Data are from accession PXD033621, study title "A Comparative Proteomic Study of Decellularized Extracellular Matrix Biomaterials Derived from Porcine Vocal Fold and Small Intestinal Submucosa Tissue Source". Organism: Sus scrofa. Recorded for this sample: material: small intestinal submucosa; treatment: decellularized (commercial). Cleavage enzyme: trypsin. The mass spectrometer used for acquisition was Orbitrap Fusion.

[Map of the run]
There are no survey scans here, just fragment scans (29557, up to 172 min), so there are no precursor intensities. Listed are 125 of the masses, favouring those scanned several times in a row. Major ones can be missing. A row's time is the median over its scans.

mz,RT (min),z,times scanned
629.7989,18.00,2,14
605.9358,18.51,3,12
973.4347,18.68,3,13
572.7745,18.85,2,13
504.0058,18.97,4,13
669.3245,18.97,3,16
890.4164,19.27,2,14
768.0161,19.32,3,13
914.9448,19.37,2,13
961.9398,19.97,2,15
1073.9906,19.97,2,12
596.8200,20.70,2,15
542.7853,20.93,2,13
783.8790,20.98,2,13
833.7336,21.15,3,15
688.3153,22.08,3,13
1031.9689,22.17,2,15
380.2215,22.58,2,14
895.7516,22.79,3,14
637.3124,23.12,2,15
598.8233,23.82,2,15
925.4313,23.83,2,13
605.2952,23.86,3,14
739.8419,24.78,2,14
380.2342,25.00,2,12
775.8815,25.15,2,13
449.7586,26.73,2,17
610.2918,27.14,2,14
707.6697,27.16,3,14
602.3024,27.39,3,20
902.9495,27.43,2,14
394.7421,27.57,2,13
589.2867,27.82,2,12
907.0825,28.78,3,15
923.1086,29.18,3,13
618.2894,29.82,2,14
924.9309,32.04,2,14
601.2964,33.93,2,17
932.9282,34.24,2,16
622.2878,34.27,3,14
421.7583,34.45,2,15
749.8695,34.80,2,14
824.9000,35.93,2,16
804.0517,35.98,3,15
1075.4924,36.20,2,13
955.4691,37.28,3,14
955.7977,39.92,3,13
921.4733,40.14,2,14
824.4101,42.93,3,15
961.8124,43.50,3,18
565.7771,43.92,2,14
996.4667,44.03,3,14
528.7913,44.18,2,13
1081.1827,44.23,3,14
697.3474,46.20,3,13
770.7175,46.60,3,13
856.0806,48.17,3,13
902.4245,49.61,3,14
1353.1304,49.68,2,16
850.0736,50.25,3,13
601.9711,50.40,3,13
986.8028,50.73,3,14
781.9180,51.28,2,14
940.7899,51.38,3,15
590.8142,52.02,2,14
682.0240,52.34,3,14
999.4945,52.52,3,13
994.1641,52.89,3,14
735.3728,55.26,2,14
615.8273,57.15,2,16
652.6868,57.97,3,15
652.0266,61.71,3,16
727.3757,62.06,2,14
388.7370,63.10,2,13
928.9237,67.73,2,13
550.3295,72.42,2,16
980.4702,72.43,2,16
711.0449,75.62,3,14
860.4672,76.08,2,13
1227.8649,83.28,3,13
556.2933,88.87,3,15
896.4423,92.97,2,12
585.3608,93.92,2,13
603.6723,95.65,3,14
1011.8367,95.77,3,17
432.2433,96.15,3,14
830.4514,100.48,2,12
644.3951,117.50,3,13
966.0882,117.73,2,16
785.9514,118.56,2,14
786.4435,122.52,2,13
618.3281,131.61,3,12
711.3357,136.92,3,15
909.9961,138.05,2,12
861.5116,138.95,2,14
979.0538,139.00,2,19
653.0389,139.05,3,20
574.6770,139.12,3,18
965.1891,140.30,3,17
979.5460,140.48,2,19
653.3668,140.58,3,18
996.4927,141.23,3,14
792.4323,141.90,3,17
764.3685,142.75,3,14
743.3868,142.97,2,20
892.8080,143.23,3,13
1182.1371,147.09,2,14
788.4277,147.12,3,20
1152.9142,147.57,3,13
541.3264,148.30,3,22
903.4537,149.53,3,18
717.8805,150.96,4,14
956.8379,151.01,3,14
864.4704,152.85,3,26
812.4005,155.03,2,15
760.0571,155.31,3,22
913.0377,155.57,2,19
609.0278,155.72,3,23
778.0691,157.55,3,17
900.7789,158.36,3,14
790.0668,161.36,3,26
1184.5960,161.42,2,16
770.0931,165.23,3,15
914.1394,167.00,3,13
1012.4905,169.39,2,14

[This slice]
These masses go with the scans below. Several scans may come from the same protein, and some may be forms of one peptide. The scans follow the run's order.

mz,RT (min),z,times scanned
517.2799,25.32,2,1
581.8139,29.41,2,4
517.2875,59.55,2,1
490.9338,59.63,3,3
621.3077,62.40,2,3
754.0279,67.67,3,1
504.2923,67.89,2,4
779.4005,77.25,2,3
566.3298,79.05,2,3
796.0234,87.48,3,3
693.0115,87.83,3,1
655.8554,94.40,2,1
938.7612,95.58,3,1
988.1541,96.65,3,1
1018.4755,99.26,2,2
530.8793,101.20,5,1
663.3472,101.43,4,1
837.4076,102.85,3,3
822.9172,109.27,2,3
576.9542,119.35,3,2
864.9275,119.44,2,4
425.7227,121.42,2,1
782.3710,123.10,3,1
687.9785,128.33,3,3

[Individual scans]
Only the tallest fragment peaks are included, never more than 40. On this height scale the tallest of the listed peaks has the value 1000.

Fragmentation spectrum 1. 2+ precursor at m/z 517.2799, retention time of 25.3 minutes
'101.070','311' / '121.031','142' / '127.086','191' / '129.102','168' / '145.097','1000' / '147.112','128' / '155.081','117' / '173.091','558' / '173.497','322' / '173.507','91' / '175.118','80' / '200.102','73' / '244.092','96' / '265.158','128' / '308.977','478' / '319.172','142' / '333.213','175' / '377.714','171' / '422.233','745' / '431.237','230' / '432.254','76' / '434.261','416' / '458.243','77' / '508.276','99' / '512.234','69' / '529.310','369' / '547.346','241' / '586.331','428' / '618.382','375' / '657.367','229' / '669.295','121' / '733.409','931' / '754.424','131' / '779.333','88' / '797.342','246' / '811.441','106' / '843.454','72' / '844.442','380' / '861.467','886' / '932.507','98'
Peptide: TAQDALTSVK
Reliability: 0.99
Fragment matches:
y1: 147.112
y3: 333.213
y4: 434.261
y5: 547.346
y6: 618.382
y7: 733.409
y8: 861.467
y8^2: 431.237
y9: 932.507
b2: 173.091
y1-H2O: 129.102
y8-H2O: 843.454
y8-NH3: 844.442
y8-H2O^2: 422.233
y9-NH3^2: 458.243
b2-H2O: 155.081
a2: 145.097
precursor-H2O^2: 508.276
int AQ: 200.102
int QD: 244.092
immonium Q: 101.070

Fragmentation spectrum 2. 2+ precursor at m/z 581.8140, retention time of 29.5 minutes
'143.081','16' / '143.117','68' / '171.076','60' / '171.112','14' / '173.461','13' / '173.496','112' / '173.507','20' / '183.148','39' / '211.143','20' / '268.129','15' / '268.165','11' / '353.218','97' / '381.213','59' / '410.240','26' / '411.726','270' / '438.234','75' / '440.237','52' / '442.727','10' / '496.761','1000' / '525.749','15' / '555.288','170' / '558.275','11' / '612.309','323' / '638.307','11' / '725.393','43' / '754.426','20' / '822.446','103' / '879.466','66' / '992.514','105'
Peptide: GP[Oxidation]IGPIGPPGER
Reliability: 0.75
Fragment matches:
y5: 555.288
y6: 612.309
y7: 725.393
y8: 822.446
y8^2: 411.726
y9: 879.466
y9^2: 440.237
b2: 171.076
b5: 438.234
a2: 143.081
a5: 410.240
int IG-CO: 143.117
int IG: 171.112
int PI-CO: 183.148
int PI: 211.143
int IGP: 268.165
int P[Oxidation]IGP: 381.213

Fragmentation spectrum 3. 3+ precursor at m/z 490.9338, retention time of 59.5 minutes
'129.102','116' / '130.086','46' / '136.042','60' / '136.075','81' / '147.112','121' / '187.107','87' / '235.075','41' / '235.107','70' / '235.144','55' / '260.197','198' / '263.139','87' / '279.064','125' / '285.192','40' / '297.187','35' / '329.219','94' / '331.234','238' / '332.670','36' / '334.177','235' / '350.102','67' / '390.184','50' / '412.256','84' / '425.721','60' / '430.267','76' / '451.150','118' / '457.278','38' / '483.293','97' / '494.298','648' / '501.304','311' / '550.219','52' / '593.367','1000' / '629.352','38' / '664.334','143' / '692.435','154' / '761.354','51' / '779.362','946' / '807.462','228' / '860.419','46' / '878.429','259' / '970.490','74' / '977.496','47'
Peptide: KTVTAM[Dioxidation]DVVYALK
Reliability: 0.90
Fragment matches:
y1: 147.112
y2: 260.197
y3: 331.234
y4: 494.298
y5: 593.367
y5^2: 297.187
y6: 692.435
y7: 807.462
y8: 970.490
b3: 329.219
b4: 430.267
b5: 501.304
b6: 664.334
b6^2: 332.670
b7: 779.362
b7^2: 390.184
b8: 878.429
b9: 977.496
y1-H2O: 129.102
y1-NH3: 130.086
b4-H2O: 412.256
b5-H2O: 483.293
b7-H2O: 761.354
b8-H2O: 860.419
int AM[Dioxidation]: 235.075
int YA: 235.107
int VY-CO: 235.144
int VY: 263.139
int M[Dioxidation]D: 279.064
int VYA: 334.177
int AM[Dioxidation]D: 350.102
int TAM[Dioxidation]D: 451.150
immonium Y: 136.075

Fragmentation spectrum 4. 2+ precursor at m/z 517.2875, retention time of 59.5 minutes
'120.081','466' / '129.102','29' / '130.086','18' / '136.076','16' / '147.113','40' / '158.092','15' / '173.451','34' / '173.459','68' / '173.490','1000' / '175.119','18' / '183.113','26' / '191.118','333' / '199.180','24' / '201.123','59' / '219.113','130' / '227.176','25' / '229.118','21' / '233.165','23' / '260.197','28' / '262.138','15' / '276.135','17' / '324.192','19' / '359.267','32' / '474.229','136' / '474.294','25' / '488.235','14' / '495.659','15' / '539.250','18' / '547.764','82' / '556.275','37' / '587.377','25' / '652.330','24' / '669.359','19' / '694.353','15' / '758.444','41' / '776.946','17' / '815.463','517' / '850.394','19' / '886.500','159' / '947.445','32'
Peptide: FAGGNLDVLK
Reliability: 0.99
Fragment matches:
y1: 147.113
y2: 260.197
y3: 359.267
y4: 474.294
y5: 587.377
y7: 758.444
y8: 815.463
y9: 886.500
b2: 219.113
b3: 276.135
y1-H2O: 129.102
y1-NH3: 130.086
a2: 191.118
int LD-CO: 201.123
int LD: 229.118
immonium F: 120.081

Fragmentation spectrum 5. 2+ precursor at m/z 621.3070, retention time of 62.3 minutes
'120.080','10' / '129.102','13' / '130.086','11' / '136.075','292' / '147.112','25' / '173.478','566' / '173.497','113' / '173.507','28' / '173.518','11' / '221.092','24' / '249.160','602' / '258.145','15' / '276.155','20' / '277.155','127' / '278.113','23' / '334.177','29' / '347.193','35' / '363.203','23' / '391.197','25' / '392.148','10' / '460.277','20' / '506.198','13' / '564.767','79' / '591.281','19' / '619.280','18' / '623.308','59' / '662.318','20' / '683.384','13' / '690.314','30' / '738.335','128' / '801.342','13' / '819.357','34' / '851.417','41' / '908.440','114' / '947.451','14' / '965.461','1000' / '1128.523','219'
Peptide: IYGGLDM[Dioxidation]LAEK
Reliability: 0.90
Fragment matches:
y1: 147.112
y2: 276.155
y3: 347.193
y4: 460.277
y5: 623.308
y6: 738.335
y7: 851.417
y8: 908.440
y9: 965.461
y10: 1128.523
y10^2: 564.767
b2: 277.155
b3: 334.177
b4: 391.197
y1-H2O: 129.102
y1-NH3: 130.086
y2-H2O: 258.145
y9-H2O: 947.451
a2: 249.160
a4: 363.203
int YG: 221.092
int YGG: 278.113
int LDM[Dioxidation]: 392.148
immonium Y: 136.075

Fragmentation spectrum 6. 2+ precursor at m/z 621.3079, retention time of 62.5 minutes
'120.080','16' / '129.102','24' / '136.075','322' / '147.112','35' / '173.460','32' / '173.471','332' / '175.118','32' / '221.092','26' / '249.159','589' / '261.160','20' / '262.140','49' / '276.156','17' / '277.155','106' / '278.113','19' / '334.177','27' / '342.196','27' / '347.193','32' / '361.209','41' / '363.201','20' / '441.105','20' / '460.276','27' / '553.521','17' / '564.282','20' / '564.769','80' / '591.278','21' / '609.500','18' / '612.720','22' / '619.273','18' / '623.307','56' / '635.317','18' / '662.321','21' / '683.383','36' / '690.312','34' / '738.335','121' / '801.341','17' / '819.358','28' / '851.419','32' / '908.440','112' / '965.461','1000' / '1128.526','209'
The same precursor as scan 5 and at about the same time. Recurring here: scan 5's y4, y5, y6, y7, y8, y9, y10 and y10^2.
Peptide: IYGGLDM[Dioxidation]LAEK
Reliability: 0.90
Fragment matches:
y1: 147.112
y2: 276.156
y3: 347.193
y4: 460.276
y5: 623.307
y6: 738.335
y7: 851.419
y8: 908.440
y9: 965.461
y10: 1128.526
y10^2: 564.769
b2: 277.155
b3: 334.177
y1-H2O: 129.102
a2: 249.159
int YG: 221.092
int YGG: 278.113
immonium Y: 136.075

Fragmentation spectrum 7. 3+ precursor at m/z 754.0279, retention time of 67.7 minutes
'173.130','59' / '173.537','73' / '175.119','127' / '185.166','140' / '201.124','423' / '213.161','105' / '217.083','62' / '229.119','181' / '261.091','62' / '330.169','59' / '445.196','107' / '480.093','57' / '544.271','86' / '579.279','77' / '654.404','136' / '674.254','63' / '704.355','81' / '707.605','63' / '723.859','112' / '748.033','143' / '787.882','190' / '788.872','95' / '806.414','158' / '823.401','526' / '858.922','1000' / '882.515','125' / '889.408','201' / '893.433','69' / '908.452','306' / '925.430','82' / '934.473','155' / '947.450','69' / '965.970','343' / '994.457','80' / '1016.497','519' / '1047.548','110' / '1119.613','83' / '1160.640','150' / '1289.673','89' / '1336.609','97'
Peptide: DLTDVAAQEAEREGATEEAVR
Reliability: 0.90
Fragment matches:
y1: 175.119
y6: 704.355
y13^2: 723.859
y14^2: 787.882
y15^2: 823.401
y16^2: 858.922
y17^2: 908.452
y18^2: 965.970
y19^2: 1016.497
b2: 229.119
b3: 330.169
b4: 445.196
b5: 544.271
b9-H2O: 925.430
a2: 201.124
precursor-H2O^3: 748.033
int TD: 217.083

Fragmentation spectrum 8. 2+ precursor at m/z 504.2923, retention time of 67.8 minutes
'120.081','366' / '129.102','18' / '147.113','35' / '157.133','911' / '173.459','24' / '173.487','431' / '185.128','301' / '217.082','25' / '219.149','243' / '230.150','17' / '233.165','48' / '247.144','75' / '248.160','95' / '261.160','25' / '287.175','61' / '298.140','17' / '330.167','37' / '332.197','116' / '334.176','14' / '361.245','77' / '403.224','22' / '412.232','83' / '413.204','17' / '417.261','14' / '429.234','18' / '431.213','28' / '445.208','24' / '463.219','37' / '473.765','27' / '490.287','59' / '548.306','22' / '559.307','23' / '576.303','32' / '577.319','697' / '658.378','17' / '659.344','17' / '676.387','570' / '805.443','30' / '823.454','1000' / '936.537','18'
Peptide: ALFVSELTK
Reliability: 0.99
Fragment matches:
y1: 147.113
y2: 248.160
y3: 361.245
y4: 490.287
y5: 577.319
y6: 676.387
y7: 823.454
y7^2: 412.232
y8: 936.537
b2: 185.128
b3: 332.197
y1-H2O: 129.102
y2-H2O: 230.150
y5-H2O: 559.307
y6-H2O: 658.378
y7-H2O: 805.443
y7-H2O^2: 403.224
a2: 157.133
int SE: 217.082
int FV-CO: 219.149
int LF-CO: 233.165
int FV: 247.144
int LF: 261.160
int SEL: 330.167
int FVS: 334.176
int VSEL: 429.234
int SELT: 431.213
int FVSE: 463.219
immonium F: 120.081

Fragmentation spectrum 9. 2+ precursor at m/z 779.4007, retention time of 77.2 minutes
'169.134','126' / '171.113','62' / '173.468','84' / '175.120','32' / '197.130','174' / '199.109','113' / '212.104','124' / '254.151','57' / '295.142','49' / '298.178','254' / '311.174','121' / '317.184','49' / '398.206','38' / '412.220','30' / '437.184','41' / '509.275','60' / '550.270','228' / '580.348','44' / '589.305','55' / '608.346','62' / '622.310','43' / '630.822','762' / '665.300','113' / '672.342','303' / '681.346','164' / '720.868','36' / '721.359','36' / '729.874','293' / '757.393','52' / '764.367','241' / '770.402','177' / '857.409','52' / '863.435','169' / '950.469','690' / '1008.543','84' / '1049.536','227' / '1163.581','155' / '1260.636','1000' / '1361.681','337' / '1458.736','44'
Peptide: VPTPNVSVVDLTC[Carboxymethyl]R
Reliability: 0.99
Fragment matches:
y1: 175.120
y3: 437.184
y4: 550.270
y5: 665.300
y6: 764.367
y7: 863.435
y8: 950.469
y9: 1049.536
y10: 1163.581
y11: 1260.636
y11^2: 630.822
y12: 1361.681
y12^2: 681.346
y13: 1458.736
y13^2: 729.874
b2: 197.130
b3: 298.178
b5: 509.275
b6: 608.346
b10: 1008.543
y11-NH3^2: 622.310
y12-H2O^2: 672.342
y13-H2O^2: 720.868
y13-NH3^2: 721.359
a2: 169.134
a6: 580.348
precursor-H2O^2: 770.402
int PT-CO: 171.113
int PT: 199.109
int PN: 212.104
int PNV: 311.174
int PNVS: 398.206
int TPNV: 412.220

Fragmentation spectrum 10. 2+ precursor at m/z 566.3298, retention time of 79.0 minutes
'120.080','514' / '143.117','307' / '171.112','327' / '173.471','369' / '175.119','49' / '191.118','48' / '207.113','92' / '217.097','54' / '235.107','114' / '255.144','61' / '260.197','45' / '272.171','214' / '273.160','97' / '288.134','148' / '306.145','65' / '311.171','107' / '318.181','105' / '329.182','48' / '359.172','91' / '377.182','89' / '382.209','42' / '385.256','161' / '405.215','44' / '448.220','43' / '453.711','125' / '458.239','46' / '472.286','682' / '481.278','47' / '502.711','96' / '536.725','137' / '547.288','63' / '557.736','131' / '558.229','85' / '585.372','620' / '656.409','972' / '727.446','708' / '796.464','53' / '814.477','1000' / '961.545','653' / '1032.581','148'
Peptide: VAFSAALSLPR
Reliability: 0.99
Fragment matches:
y1: 175.119
y2: 272.171
y3: 385.256
y4: 472.286
y5: 585.372
y6: 656.409
y7: 727.446
y8: 814.477
y9: 961.545
y9^2: 481.278
y10: 1032.581
b2: 171.112
b3: 318.181
b4: 405.215
b6: 547.288
y2-NH3: 255.144
y8-H2O: 796.464
b5-H2O: 458.239
a2: 143.117
int FS-CO: 207.113
int FS-H2O: 217.097
int FS: 235.107
int AFS-H2O: 288.134
int AFS: 306.145
int AFSA: 377.182
immonium F: 120.080

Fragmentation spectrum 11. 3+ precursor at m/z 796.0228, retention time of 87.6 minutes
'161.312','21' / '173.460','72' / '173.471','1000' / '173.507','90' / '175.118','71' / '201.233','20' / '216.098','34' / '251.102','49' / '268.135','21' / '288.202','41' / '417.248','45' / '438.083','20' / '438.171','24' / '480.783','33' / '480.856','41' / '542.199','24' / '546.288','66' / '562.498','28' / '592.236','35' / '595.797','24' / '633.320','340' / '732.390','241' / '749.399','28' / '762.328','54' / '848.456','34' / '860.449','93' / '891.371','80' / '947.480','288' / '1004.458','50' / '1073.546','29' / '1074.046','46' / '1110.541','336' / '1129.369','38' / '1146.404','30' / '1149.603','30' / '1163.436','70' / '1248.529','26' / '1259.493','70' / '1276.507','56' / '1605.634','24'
Peptide: GDFSNANNNDNIYSQVSEELR
Reliability: 0.99
Fragment matches:
y1: 175.118
y2: 288.202
y3: 417.248
y4: 546.288
y5: 633.320
y6: 732.390
y7: 860.449
y8: 947.480
y9: 1110.541
b6: 592.236
b11: 1163.436
b11-NH3: 1146.404
b12-NH3: 1259.493
int SQ: 216.098
int YS: 251.102

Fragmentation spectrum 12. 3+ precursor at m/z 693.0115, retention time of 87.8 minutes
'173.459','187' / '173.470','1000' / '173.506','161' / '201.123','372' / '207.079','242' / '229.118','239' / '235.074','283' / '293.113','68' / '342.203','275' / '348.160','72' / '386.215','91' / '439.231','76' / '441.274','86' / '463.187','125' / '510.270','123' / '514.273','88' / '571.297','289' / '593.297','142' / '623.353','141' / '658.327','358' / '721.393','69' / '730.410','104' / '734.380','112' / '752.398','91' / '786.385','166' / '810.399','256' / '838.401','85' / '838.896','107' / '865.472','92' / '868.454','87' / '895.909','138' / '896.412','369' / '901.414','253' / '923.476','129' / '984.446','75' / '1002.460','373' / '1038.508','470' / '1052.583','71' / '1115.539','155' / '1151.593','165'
Peptide: DLLVTGAYEITDQSGGAGGPR
Reliability: 0.99
Fragment matches:
y4: 386.215
y6: 514.273
y7: 571.297
y8: 658.327
y9: 786.385
y10: 901.414
y11: 1002.460
y12: 1115.539
b2: 229.118
b3: 342.203
b4: 441.274
y11-H2O: 984.446
a2: 201.123

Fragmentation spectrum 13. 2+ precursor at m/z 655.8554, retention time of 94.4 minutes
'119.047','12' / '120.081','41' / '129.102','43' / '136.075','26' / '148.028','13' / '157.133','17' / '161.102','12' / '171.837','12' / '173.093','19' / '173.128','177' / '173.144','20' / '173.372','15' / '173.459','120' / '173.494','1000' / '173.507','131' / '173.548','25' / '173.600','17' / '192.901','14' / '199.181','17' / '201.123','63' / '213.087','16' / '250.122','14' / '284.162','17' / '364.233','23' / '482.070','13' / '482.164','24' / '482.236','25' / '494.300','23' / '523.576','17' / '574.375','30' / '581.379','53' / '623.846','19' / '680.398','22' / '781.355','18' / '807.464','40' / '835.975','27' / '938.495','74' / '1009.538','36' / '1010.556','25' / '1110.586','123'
Peptide: TVTAMDVVYALK
Reliability: 0.90
Fragment matches:
y4: 494.300
y7: 807.464
y8: 938.495
y9: 1009.538
y10: 1110.586
b2: 201.123
y1-H2O: 129.102
b3-H2O: 284.162
a2: 173.128
immonium Y: 136.075

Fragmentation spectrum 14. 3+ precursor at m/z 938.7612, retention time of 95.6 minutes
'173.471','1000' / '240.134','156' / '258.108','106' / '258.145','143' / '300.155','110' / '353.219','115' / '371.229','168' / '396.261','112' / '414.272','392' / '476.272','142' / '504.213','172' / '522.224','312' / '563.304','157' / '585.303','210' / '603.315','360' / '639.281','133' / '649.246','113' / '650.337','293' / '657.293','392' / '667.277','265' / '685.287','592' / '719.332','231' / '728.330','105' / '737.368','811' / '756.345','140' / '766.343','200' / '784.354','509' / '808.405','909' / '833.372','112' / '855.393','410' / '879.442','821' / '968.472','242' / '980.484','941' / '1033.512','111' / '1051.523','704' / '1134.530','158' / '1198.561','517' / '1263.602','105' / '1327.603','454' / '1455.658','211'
Peptide: EKLC[Trioxidation]YVALDFEQEM[Oxidation]ATAASSSSLEK
Reliability: 0.90
Fragment matches:
y4: 476.272
y5: 563.304
y6: 650.337
y7: 737.368
y8: 808.405
y9: 879.442
y10: 980.484
y11: 1051.523
y12: 1198.561
y13: 1327.603
y14: 1455.658
y14^2: 728.330
b2: 258.145
b3: 371.229
b4: 522.224
b5: 685.287
b6: 784.354
b7: 855.393
b8: 968.472
y11-H2O: 1033.512
y13-CH4SO: 1263.602
y14-H2O^2: 719.332
b2-H2O: 240.134
b3-H2O: 353.219
b4-H2O: 504.213
b5-H2O: 667.277
b6-H2O: 766.343
a5: 657.293
int EQ: 258.108
int ALD: 300.155

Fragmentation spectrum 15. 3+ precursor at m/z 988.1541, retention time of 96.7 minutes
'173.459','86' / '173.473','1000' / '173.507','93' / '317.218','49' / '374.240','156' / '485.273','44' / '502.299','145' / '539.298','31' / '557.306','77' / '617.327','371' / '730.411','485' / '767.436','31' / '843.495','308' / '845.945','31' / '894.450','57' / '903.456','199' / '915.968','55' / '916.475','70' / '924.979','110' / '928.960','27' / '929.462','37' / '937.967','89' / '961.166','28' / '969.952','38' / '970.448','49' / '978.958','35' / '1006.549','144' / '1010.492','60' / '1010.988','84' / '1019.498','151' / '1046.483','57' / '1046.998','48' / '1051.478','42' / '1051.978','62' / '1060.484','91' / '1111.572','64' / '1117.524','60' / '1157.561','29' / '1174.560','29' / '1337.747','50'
Peptide: EVATRPLTQDLLSHEDC[Trioxidation]YILDQGGLK
Reliability: 0.90
Fragment matches:
y3: 317.218
y4: 374.240
y5: 502.299
y6: 617.327
y7: 730.411
y8: 843.495
y9: 1006.549
y10: 1157.561
b5: 557.306
b7: 767.436
b10: 1111.572
b12: 1337.747
b15^2: 845.945
b16^2: 903.456
b17^2: 978.958
b18^2: 1060.484
y5-NH3: 485.273
b5-H2O: 539.298
b16-H2O^2: 894.450
b17-H2O^2: 969.952
b17-NH3^2: 970.448
b18-H2O^2: 1051.478
b18-NH3^2: 1051.978

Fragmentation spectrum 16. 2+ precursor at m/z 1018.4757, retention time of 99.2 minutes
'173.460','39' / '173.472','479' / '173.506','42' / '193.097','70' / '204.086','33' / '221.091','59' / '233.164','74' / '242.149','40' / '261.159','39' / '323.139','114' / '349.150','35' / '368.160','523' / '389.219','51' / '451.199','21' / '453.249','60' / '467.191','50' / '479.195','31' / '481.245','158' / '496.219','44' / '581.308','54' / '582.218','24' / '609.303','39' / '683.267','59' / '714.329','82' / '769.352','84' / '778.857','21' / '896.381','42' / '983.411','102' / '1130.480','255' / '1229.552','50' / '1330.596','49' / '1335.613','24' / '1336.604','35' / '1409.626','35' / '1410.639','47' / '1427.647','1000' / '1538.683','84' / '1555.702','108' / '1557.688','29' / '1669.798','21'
Peptide: GYFIQPTVFSNVTDEM[Dioxidation]R
Reliability: 0.85
Fragment matches:
y3: 467.191
y4: 582.218
y5: 683.267
y7: 896.381
y8: 983.411
y9: 1130.480
y10: 1229.552
y11: 1330.596
y12: 1427.647
y12^2: 714.329
y13: 1555.702
b2: 221.091
b3: 368.160
b4: 481.245
b5: 609.303
y12-H2O: 1409.626
y13-NH3: 1538.683
y13-H2O^2: 769.352
a2: 193.097
a4: 453.249
a5: 581.308
int FI-CO: 233.164
int IQ: 242.149
int FI: 261.159
int FSN: 349.150
int FIQ: 389.219
y12-H2O M+1: 1410.639

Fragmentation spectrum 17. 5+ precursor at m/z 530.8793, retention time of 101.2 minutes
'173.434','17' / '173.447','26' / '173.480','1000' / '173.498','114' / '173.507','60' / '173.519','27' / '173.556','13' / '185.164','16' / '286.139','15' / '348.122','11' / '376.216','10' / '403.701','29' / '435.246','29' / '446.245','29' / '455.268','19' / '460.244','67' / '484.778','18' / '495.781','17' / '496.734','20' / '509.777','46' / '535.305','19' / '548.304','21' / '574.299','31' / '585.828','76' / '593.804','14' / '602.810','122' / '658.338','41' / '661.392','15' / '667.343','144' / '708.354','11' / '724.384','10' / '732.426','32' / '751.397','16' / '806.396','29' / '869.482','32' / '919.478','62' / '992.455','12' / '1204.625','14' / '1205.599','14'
Peptide: VIHDHFGIVEGLM[Dioxidation]TTVHAITATQK
Reliability: 0.90
Fragment matches:
y3: 376.216
y5: 548.304
y6: 661.392
y7: 732.426
y8: 869.482
y8^2: 435.246
y9^2: 484.778
y10^2: 535.305
y11^2: 585.828
y12^2: 667.343
b7: 806.396
b7^2: 403.701
b8: 919.478
b8^2: 460.244
b9^2: 509.777
b10^2: 574.299
b11^2: 602.810
y12-H2O^2: 658.338
b11-H2O^2: 593.804
a2: 185.164
int VEG: 286.139

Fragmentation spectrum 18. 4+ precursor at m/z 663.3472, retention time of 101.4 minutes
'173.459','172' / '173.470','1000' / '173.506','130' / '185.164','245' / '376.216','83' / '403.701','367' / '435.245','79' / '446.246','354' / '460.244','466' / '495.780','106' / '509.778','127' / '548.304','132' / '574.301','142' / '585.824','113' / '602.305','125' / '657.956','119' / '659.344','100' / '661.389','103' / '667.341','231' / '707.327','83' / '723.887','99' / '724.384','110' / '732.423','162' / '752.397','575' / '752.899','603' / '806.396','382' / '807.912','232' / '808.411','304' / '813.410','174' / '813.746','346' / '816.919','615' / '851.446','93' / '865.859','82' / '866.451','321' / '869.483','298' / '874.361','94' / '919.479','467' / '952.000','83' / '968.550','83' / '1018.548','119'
The same neutral mass as scan 17, in a different charge state and at about the same time. The peaks in common include that scan's y3, y5, y6, y7, y8, y8^2, y11^2 and y12^2.
Peptide: VIHDHFGIVEGLM[Dioxidation]TTVHAITATQK
Reliability: 0.90
Fragment matches:
y3: 376.216
y5: 548.304
y6: 661.389
y7: 732.423
y8: 869.483
y8^2: 435.245
y9: 968.550
y11^2: 585.824
y12^2: 667.341
y13^2: 723.887
y14^2: 752.397
y15^2: 816.919
y16^2: 866.451
y22^3: 813.410
b5: 602.305
b7: 806.396
b7^2: 403.701
b8: 919.479
b8^2: 460.244
b9: 1018.548
b9^2: 509.778
b10^2: 574.301
y15-H2O^2: 807.912
y15-NH3^2: 808.411
a2: 185.164
y13^2 M+1: 724.384
y14^2 M+1: 752.899
y22^3 M+1: 813.746

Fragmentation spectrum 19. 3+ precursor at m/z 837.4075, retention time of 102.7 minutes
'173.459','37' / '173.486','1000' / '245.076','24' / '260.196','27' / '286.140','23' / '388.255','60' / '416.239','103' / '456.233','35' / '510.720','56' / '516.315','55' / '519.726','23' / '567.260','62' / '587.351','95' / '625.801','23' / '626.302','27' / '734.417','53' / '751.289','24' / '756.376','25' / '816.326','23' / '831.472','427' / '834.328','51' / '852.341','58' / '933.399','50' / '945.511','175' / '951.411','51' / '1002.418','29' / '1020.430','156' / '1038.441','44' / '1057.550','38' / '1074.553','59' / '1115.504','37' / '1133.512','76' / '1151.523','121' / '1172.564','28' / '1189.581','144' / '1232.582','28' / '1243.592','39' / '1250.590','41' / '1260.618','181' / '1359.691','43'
Peptide: no confident match

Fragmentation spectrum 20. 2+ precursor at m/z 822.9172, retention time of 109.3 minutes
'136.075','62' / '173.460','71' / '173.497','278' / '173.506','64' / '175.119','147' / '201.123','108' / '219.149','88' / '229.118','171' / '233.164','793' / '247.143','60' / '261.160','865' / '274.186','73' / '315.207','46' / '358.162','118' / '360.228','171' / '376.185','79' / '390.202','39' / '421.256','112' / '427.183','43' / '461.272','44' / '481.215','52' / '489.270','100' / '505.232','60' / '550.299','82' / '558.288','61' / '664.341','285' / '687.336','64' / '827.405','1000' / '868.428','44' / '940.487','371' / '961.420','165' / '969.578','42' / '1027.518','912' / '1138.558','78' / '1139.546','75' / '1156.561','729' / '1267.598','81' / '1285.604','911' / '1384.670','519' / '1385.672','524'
Peptide: LFVEESIYNEFVR
Reliability: 0.99
Fragment matches:
y1: 175.119
y2: 274.186
y3: 421.256
y4: 550.299
y5: 664.341
y6: 827.405
y7: 940.487
y8: 1027.518
y9: 1156.561
y10: 1285.604
y11: 1384.670
b2: 261.160
b3: 360.228
b4: 489.270
y9-H2O: 1138.558
y9-NH3: 1139.546
y10-H2O: 1267.598
b6-H2O: 687.336
a2: 233.164
a4: 461.272
int SI: 201.123
int FV-CO: 219.149
int VE: 229.118
int FV: 247.143
int VEE: 358.162
int FVE: 376.185
int FVEE: 505.232
immonium Y: 136.075
y11 M+1: 1385.672

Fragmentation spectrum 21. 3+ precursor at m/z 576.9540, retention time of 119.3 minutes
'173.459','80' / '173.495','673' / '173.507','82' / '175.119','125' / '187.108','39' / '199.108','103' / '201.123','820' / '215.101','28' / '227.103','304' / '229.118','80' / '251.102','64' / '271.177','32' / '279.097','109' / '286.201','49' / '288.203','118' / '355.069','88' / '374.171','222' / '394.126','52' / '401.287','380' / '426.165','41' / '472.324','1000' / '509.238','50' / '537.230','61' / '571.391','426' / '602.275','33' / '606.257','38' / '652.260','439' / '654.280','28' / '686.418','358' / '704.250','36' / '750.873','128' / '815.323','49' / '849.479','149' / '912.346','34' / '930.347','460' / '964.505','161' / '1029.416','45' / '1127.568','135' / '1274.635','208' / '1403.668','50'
Peptide: DIPEFYDYDVALIR
Reliability: 0.99
Fragment matches:
y1: 175.119
y2: 288.203
y3: 401.287
y4: 472.324
y5: 571.391
y5^2: 286.201
y6: 686.418
y7: 849.479
y8: 964.505
y9: 1127.568
y10: 1274.635
y11: 1403.668
y12^2: 750.873
b2: 229.118
b5: 602.275
y2-NH3: 271.177
a2: 201.123
int DV-CO: 187.108
int PE-CO: 199.108
int DV: 215.101
int PE: 227.103
int YD-CO: 251.102
int YD: 279.097
int PEF: 374.171
int DYD: 394.126
int FYD: 426.165
int PEFY: 537.230
int PEFYD: 652.260
int PEFYDY: 815.323

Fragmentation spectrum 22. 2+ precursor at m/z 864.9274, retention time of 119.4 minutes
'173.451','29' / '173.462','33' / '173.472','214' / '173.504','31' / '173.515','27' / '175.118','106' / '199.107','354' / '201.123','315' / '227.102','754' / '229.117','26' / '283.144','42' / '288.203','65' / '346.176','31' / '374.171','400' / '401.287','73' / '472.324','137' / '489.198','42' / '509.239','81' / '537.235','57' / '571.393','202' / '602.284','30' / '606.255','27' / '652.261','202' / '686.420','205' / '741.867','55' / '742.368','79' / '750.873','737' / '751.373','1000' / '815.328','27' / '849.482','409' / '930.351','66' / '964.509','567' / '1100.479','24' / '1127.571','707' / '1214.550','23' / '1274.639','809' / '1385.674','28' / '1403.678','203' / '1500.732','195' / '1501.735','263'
The same neutral mass as scan 21, at another charge and at about the same time. Recurring here: scan 21's y5, y6, y7, y8, y9, y10, y11 and y12^2.
Peptide: DIPEFYDYDVALIR
Reliability: 0.99
Fragment matches:
y1: 175.118
y2: 288.203
y3: 401.287
y4: 472.324
y5: 571.393
y6: 686.420
y7: 849.482
y8: 964.509
y9: 1127.571
y10: 1274.639
y11: 1403.678
y12: 1500.732
y12^2: 750.873
b2: 229.117
b5: 602.284
y11-H2O: 1385.674
y12-H2O^2: 741.867
a2: 201.123
int PE-CO: 199.107
int PE: 227.102
int PEF: 374.171
int PEFY: 537.235
int PEFYD: 652.261
int PEFYDY: 815.328
y12-H2O^2 M+1: 742.368
y12^2 M+1: 751.373
y12 M+1: 1501.735

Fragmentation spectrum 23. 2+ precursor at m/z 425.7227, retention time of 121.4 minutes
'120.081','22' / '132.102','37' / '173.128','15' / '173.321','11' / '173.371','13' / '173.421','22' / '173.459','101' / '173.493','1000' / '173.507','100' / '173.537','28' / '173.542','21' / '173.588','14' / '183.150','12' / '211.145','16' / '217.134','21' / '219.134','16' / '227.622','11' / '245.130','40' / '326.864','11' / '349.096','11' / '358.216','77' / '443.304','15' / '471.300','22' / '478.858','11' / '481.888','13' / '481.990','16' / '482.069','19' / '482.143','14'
Peptide: LPFIC[Carboxymethyl]SI
Reliability: 0.90
Fragment matches:
y1: 132.102
y2: 219.134
b2: 211.145
b3: 358.216
b4: 471.300
a2: 183.150
a4: 443.304
immonium F: 120.081

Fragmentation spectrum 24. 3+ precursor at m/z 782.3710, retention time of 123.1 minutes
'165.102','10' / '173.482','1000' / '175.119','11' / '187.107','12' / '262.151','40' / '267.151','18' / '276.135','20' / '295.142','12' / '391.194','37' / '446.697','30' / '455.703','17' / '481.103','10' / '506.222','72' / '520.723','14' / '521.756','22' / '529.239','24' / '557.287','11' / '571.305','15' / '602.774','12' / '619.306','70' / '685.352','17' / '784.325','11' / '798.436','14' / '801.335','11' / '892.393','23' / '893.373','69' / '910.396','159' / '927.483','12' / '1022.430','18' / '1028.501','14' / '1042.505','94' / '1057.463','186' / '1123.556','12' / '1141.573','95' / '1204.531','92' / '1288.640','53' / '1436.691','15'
Peptide: LKDVDNLEDVFFQM[Dioxidation]LDESR
Reliability: 0.85
Fragment matches:
y1: 175.119
y2: 262.151
y3: 391.194
y4: 506.222
y5: 619.306
y7: 910.396
y7^2: 455.703
y8: 1057.463
y8^2: 529.239
y9: 1204.531
y9^2: 602.774
b5: 571.305
b6: 685.352
b7: 798.436
b8: 927.483
b9: 1042.505
b9^2: 521.756
b10: 1141.573
b11: 1288.640
y7-NH3: 893.373
y7-H2O^2: 446.697
y8-NH3^2: 520.723
b10-H2O: 1123.556
int FF-CO: 267.151
int FQ: 276.135
int FF: 295.142

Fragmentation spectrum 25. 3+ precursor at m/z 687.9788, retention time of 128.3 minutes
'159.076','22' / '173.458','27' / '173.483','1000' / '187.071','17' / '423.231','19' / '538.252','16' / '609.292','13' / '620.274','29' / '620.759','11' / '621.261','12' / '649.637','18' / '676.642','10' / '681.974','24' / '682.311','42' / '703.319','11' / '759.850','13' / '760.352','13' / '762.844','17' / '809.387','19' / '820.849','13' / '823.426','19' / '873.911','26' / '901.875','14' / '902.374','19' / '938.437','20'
Peptide: none found

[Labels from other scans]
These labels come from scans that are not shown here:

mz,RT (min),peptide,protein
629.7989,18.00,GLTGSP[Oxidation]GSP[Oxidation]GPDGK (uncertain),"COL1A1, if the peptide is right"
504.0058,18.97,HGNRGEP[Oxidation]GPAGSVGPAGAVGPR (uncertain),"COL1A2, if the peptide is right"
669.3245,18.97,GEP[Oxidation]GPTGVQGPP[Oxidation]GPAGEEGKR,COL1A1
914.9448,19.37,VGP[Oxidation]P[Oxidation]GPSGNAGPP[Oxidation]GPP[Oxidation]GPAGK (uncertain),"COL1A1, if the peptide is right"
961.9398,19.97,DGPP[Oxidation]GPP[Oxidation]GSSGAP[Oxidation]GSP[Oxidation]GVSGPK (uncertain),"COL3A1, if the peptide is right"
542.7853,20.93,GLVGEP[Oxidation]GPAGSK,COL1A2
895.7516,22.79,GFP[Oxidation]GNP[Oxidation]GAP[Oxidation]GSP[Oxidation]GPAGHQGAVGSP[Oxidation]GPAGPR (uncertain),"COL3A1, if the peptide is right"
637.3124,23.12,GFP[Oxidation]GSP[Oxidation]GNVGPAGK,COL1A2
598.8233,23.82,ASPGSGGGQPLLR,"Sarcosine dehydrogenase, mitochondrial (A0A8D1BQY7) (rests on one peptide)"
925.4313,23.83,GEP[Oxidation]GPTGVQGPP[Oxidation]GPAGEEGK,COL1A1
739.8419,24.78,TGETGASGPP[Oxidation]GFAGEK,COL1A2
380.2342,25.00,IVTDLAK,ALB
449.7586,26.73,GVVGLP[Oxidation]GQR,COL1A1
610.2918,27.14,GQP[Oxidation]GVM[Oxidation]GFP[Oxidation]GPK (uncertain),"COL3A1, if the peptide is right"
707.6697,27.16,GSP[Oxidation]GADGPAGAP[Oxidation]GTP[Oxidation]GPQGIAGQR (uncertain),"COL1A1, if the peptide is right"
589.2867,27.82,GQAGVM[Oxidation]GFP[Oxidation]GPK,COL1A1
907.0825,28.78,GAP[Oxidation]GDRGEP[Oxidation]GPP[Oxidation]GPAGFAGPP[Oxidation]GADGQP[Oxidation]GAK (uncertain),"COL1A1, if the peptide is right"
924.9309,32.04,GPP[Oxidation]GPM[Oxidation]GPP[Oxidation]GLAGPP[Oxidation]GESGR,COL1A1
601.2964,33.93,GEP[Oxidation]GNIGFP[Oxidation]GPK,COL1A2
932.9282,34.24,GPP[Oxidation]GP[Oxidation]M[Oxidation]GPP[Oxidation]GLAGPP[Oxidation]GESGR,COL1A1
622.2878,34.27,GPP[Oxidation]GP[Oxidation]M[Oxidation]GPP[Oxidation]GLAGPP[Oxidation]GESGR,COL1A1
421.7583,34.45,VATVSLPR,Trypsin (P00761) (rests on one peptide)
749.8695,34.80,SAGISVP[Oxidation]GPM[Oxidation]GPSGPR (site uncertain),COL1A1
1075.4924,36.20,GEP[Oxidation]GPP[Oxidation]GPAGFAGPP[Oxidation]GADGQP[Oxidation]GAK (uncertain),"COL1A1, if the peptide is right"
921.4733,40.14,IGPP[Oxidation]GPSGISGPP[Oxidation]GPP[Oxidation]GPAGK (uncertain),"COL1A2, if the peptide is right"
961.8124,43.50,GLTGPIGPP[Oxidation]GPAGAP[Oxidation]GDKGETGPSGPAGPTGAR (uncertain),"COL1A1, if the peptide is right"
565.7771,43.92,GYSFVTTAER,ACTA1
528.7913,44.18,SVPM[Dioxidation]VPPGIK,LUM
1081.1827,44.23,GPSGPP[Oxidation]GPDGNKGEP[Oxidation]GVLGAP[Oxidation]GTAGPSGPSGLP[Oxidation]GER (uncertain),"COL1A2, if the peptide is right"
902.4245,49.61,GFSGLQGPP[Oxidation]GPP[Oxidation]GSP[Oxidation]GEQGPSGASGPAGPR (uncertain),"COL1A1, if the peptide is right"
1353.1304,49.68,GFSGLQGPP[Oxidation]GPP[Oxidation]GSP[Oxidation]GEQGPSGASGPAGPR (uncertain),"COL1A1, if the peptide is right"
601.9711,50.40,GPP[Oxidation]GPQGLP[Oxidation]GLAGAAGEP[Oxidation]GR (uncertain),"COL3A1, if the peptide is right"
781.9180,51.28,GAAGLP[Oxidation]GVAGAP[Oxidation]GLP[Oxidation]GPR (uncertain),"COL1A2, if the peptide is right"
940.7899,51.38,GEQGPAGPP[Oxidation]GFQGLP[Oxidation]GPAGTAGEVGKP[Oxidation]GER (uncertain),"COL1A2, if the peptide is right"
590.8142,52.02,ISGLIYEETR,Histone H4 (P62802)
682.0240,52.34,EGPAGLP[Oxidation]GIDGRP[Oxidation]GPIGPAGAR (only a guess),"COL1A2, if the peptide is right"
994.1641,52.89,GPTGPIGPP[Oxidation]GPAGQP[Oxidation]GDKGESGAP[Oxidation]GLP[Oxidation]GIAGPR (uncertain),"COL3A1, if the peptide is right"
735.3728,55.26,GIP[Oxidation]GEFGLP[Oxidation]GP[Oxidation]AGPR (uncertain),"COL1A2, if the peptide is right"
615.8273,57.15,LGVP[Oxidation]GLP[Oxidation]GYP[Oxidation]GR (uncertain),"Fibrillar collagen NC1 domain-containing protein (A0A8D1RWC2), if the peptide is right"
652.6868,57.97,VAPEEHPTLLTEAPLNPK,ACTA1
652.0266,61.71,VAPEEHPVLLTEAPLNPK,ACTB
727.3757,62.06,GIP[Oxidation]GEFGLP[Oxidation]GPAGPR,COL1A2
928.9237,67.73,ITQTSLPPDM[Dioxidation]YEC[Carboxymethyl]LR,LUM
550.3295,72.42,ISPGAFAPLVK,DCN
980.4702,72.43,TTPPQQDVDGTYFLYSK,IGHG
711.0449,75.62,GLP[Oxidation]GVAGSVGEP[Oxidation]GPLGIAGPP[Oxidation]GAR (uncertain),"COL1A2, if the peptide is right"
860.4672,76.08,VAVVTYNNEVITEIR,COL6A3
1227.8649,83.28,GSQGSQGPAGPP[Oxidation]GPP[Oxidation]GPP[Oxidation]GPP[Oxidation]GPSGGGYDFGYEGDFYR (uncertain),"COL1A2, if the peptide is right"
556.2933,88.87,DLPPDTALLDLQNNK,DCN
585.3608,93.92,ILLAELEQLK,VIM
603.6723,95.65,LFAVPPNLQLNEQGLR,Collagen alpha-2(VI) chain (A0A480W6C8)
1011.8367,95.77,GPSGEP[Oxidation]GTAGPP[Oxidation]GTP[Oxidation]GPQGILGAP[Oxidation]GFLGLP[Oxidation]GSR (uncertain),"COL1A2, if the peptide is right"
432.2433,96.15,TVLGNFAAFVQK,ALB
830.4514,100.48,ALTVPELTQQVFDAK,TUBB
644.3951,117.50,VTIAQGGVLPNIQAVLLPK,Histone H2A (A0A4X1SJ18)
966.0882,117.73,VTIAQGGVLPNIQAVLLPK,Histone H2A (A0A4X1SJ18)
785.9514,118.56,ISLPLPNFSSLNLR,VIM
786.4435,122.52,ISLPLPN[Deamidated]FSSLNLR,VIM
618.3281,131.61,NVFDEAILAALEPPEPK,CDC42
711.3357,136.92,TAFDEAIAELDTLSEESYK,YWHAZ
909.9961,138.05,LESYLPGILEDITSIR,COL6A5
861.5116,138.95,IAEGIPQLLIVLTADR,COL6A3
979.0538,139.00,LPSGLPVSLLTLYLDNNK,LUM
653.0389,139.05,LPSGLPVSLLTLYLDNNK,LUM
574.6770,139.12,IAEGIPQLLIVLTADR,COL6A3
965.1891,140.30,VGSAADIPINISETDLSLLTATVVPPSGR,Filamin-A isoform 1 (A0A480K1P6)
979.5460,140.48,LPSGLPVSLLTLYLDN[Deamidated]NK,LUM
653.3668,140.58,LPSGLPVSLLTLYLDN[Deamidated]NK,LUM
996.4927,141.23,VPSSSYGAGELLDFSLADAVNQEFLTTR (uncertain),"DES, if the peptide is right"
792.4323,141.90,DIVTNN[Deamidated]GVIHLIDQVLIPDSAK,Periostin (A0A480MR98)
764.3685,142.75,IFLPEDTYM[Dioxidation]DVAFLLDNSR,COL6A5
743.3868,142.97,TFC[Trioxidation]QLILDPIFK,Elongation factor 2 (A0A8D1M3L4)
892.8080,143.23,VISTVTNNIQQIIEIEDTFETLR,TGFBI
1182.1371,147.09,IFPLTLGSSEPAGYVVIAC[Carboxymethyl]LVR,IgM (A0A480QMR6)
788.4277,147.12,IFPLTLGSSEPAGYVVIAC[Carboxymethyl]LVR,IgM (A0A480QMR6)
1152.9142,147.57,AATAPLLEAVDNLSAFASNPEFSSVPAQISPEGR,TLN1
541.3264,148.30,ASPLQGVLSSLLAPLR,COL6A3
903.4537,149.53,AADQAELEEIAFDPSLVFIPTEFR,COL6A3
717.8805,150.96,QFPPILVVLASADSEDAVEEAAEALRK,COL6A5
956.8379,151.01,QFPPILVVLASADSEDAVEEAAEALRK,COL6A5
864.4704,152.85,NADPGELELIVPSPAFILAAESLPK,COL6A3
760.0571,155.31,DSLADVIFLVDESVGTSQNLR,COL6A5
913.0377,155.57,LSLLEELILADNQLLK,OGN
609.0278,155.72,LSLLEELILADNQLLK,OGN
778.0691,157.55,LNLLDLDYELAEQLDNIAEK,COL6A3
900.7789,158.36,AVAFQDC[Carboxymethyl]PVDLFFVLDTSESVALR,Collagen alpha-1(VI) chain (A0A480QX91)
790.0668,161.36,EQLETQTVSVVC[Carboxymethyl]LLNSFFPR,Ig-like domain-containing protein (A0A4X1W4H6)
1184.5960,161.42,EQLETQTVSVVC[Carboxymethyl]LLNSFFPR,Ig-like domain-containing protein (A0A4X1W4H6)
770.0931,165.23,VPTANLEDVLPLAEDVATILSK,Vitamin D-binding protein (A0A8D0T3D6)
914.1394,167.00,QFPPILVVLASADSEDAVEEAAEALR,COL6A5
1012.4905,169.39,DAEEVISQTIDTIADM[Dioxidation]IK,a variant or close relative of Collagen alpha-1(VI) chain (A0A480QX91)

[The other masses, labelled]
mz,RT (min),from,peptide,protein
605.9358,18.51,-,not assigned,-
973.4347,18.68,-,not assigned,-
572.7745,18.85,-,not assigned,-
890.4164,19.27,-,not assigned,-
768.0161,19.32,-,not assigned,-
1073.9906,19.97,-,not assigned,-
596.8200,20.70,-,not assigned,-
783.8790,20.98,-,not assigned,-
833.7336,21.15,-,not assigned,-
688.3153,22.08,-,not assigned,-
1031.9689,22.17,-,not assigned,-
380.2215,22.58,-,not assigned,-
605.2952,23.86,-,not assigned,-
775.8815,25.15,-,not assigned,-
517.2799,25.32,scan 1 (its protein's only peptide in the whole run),TAQDALTSVK,APOC3 (rests on one peptide)
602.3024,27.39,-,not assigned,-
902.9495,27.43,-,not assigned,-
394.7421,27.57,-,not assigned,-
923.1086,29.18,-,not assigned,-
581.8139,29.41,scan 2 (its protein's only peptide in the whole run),GP[Oxidation]IGPIGPPGER (uncertain),"COLEC12, if the peptide is right (rests on one peptide)"
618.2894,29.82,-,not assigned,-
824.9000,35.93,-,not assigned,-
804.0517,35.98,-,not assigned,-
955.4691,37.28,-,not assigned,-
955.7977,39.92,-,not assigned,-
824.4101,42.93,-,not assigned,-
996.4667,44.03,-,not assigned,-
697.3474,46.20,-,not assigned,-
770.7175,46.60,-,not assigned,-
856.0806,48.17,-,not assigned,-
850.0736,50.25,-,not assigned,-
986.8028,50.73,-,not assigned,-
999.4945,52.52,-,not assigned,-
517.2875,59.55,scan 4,FAGGNLDVLK,HADHA
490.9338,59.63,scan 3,KTVTAM[Dioxidation]DVVYALK,Histone H4 (P62802)
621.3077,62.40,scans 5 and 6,IYGGLDM[Dioxidation]LAEK,Acidic leucine-rich nuclear phosphoprotein 32 family member (A0A8D0T8X4)
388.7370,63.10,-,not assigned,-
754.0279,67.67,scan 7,DLTDVAAQEAEREGATEEAVR,MRI1
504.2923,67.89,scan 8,ALFVSELTK,CFB
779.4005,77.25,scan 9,VPTPNVSVVDLTC[Carboxymethyl]R,GAPDH
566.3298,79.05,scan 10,VAFSAALSLPR,EMILIN1
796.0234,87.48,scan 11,GDFSNANNNDNIYSQVSEELR,Fibrinogen alpha chain (A0A8D1JIP8)
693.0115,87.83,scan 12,DLLVTGAYEITDQSGGAGGPR,GOLD domain-containing protein (A0A8D1F049)
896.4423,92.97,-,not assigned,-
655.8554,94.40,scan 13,TVTAMDVVYALK,Histone H4 (P62802)
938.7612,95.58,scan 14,EKLC[Trioxidation]YVALDFEQEM[Oxidation]ATAASSSSLEK,ACTB
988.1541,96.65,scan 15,EVATRPLTQDLLSHEDC[Trioxidation]YILDQGGLK,VIL1
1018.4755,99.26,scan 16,GYFIQPTVFSNVTDEM[Dioxidation]R,Aldehyde dehydrogenase 1A1 (A0A8D1TNV3)
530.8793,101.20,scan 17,VIHDHFGIVEGLM[Dioxidation]TTVHAITATQK,GAPDH
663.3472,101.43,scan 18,VIHDHFGIVEGLM[Dioxidation]TTVHAITATQK,GAPDH
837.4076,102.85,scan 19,not assigned,-
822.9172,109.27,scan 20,LFVEESIYNEFVR,Aldehyde dehydrogenase 1A1 (A0A8D1TNV3)
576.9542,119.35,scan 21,DIPEFYDYDVALIR,CFB
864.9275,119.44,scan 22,DIPEFYDYDVALIR,CFB
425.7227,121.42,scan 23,LPFIC[Carboxymethyl]SI,Proteoglycan 3 (A0A480R359)
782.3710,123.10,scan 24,LKDVDNLEDVFFQM[Dioxidation]LDESR,CFB
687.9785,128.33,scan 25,not assigned,-
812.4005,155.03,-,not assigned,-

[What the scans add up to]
- Scans 3 and 13: 2 peptides of Histone H4 (P62802). These scans cover residues 80-92 of its 103 residues.
- Scans 8, 21, 22 and 24: 3 peptides of Complement factor B (CFB, Q03710). These scans cover residues 455-473, 568-581 and 630-638 of its 765 residues.
- Scans 9, 17 and 18: 2 peptides of Glyceraldehyde-3-phosphate dehydrogenase (GAPDH, P00355). These scans cover residues 161-184 and 233-246 of its 333 residues.
- Scans 16 and 20: 2 peptides of Aldehyde dehydrogenase 1A1 (A0A8D1TNV3). These scans cover residues 315-327 and 385-401 of its 507 residues.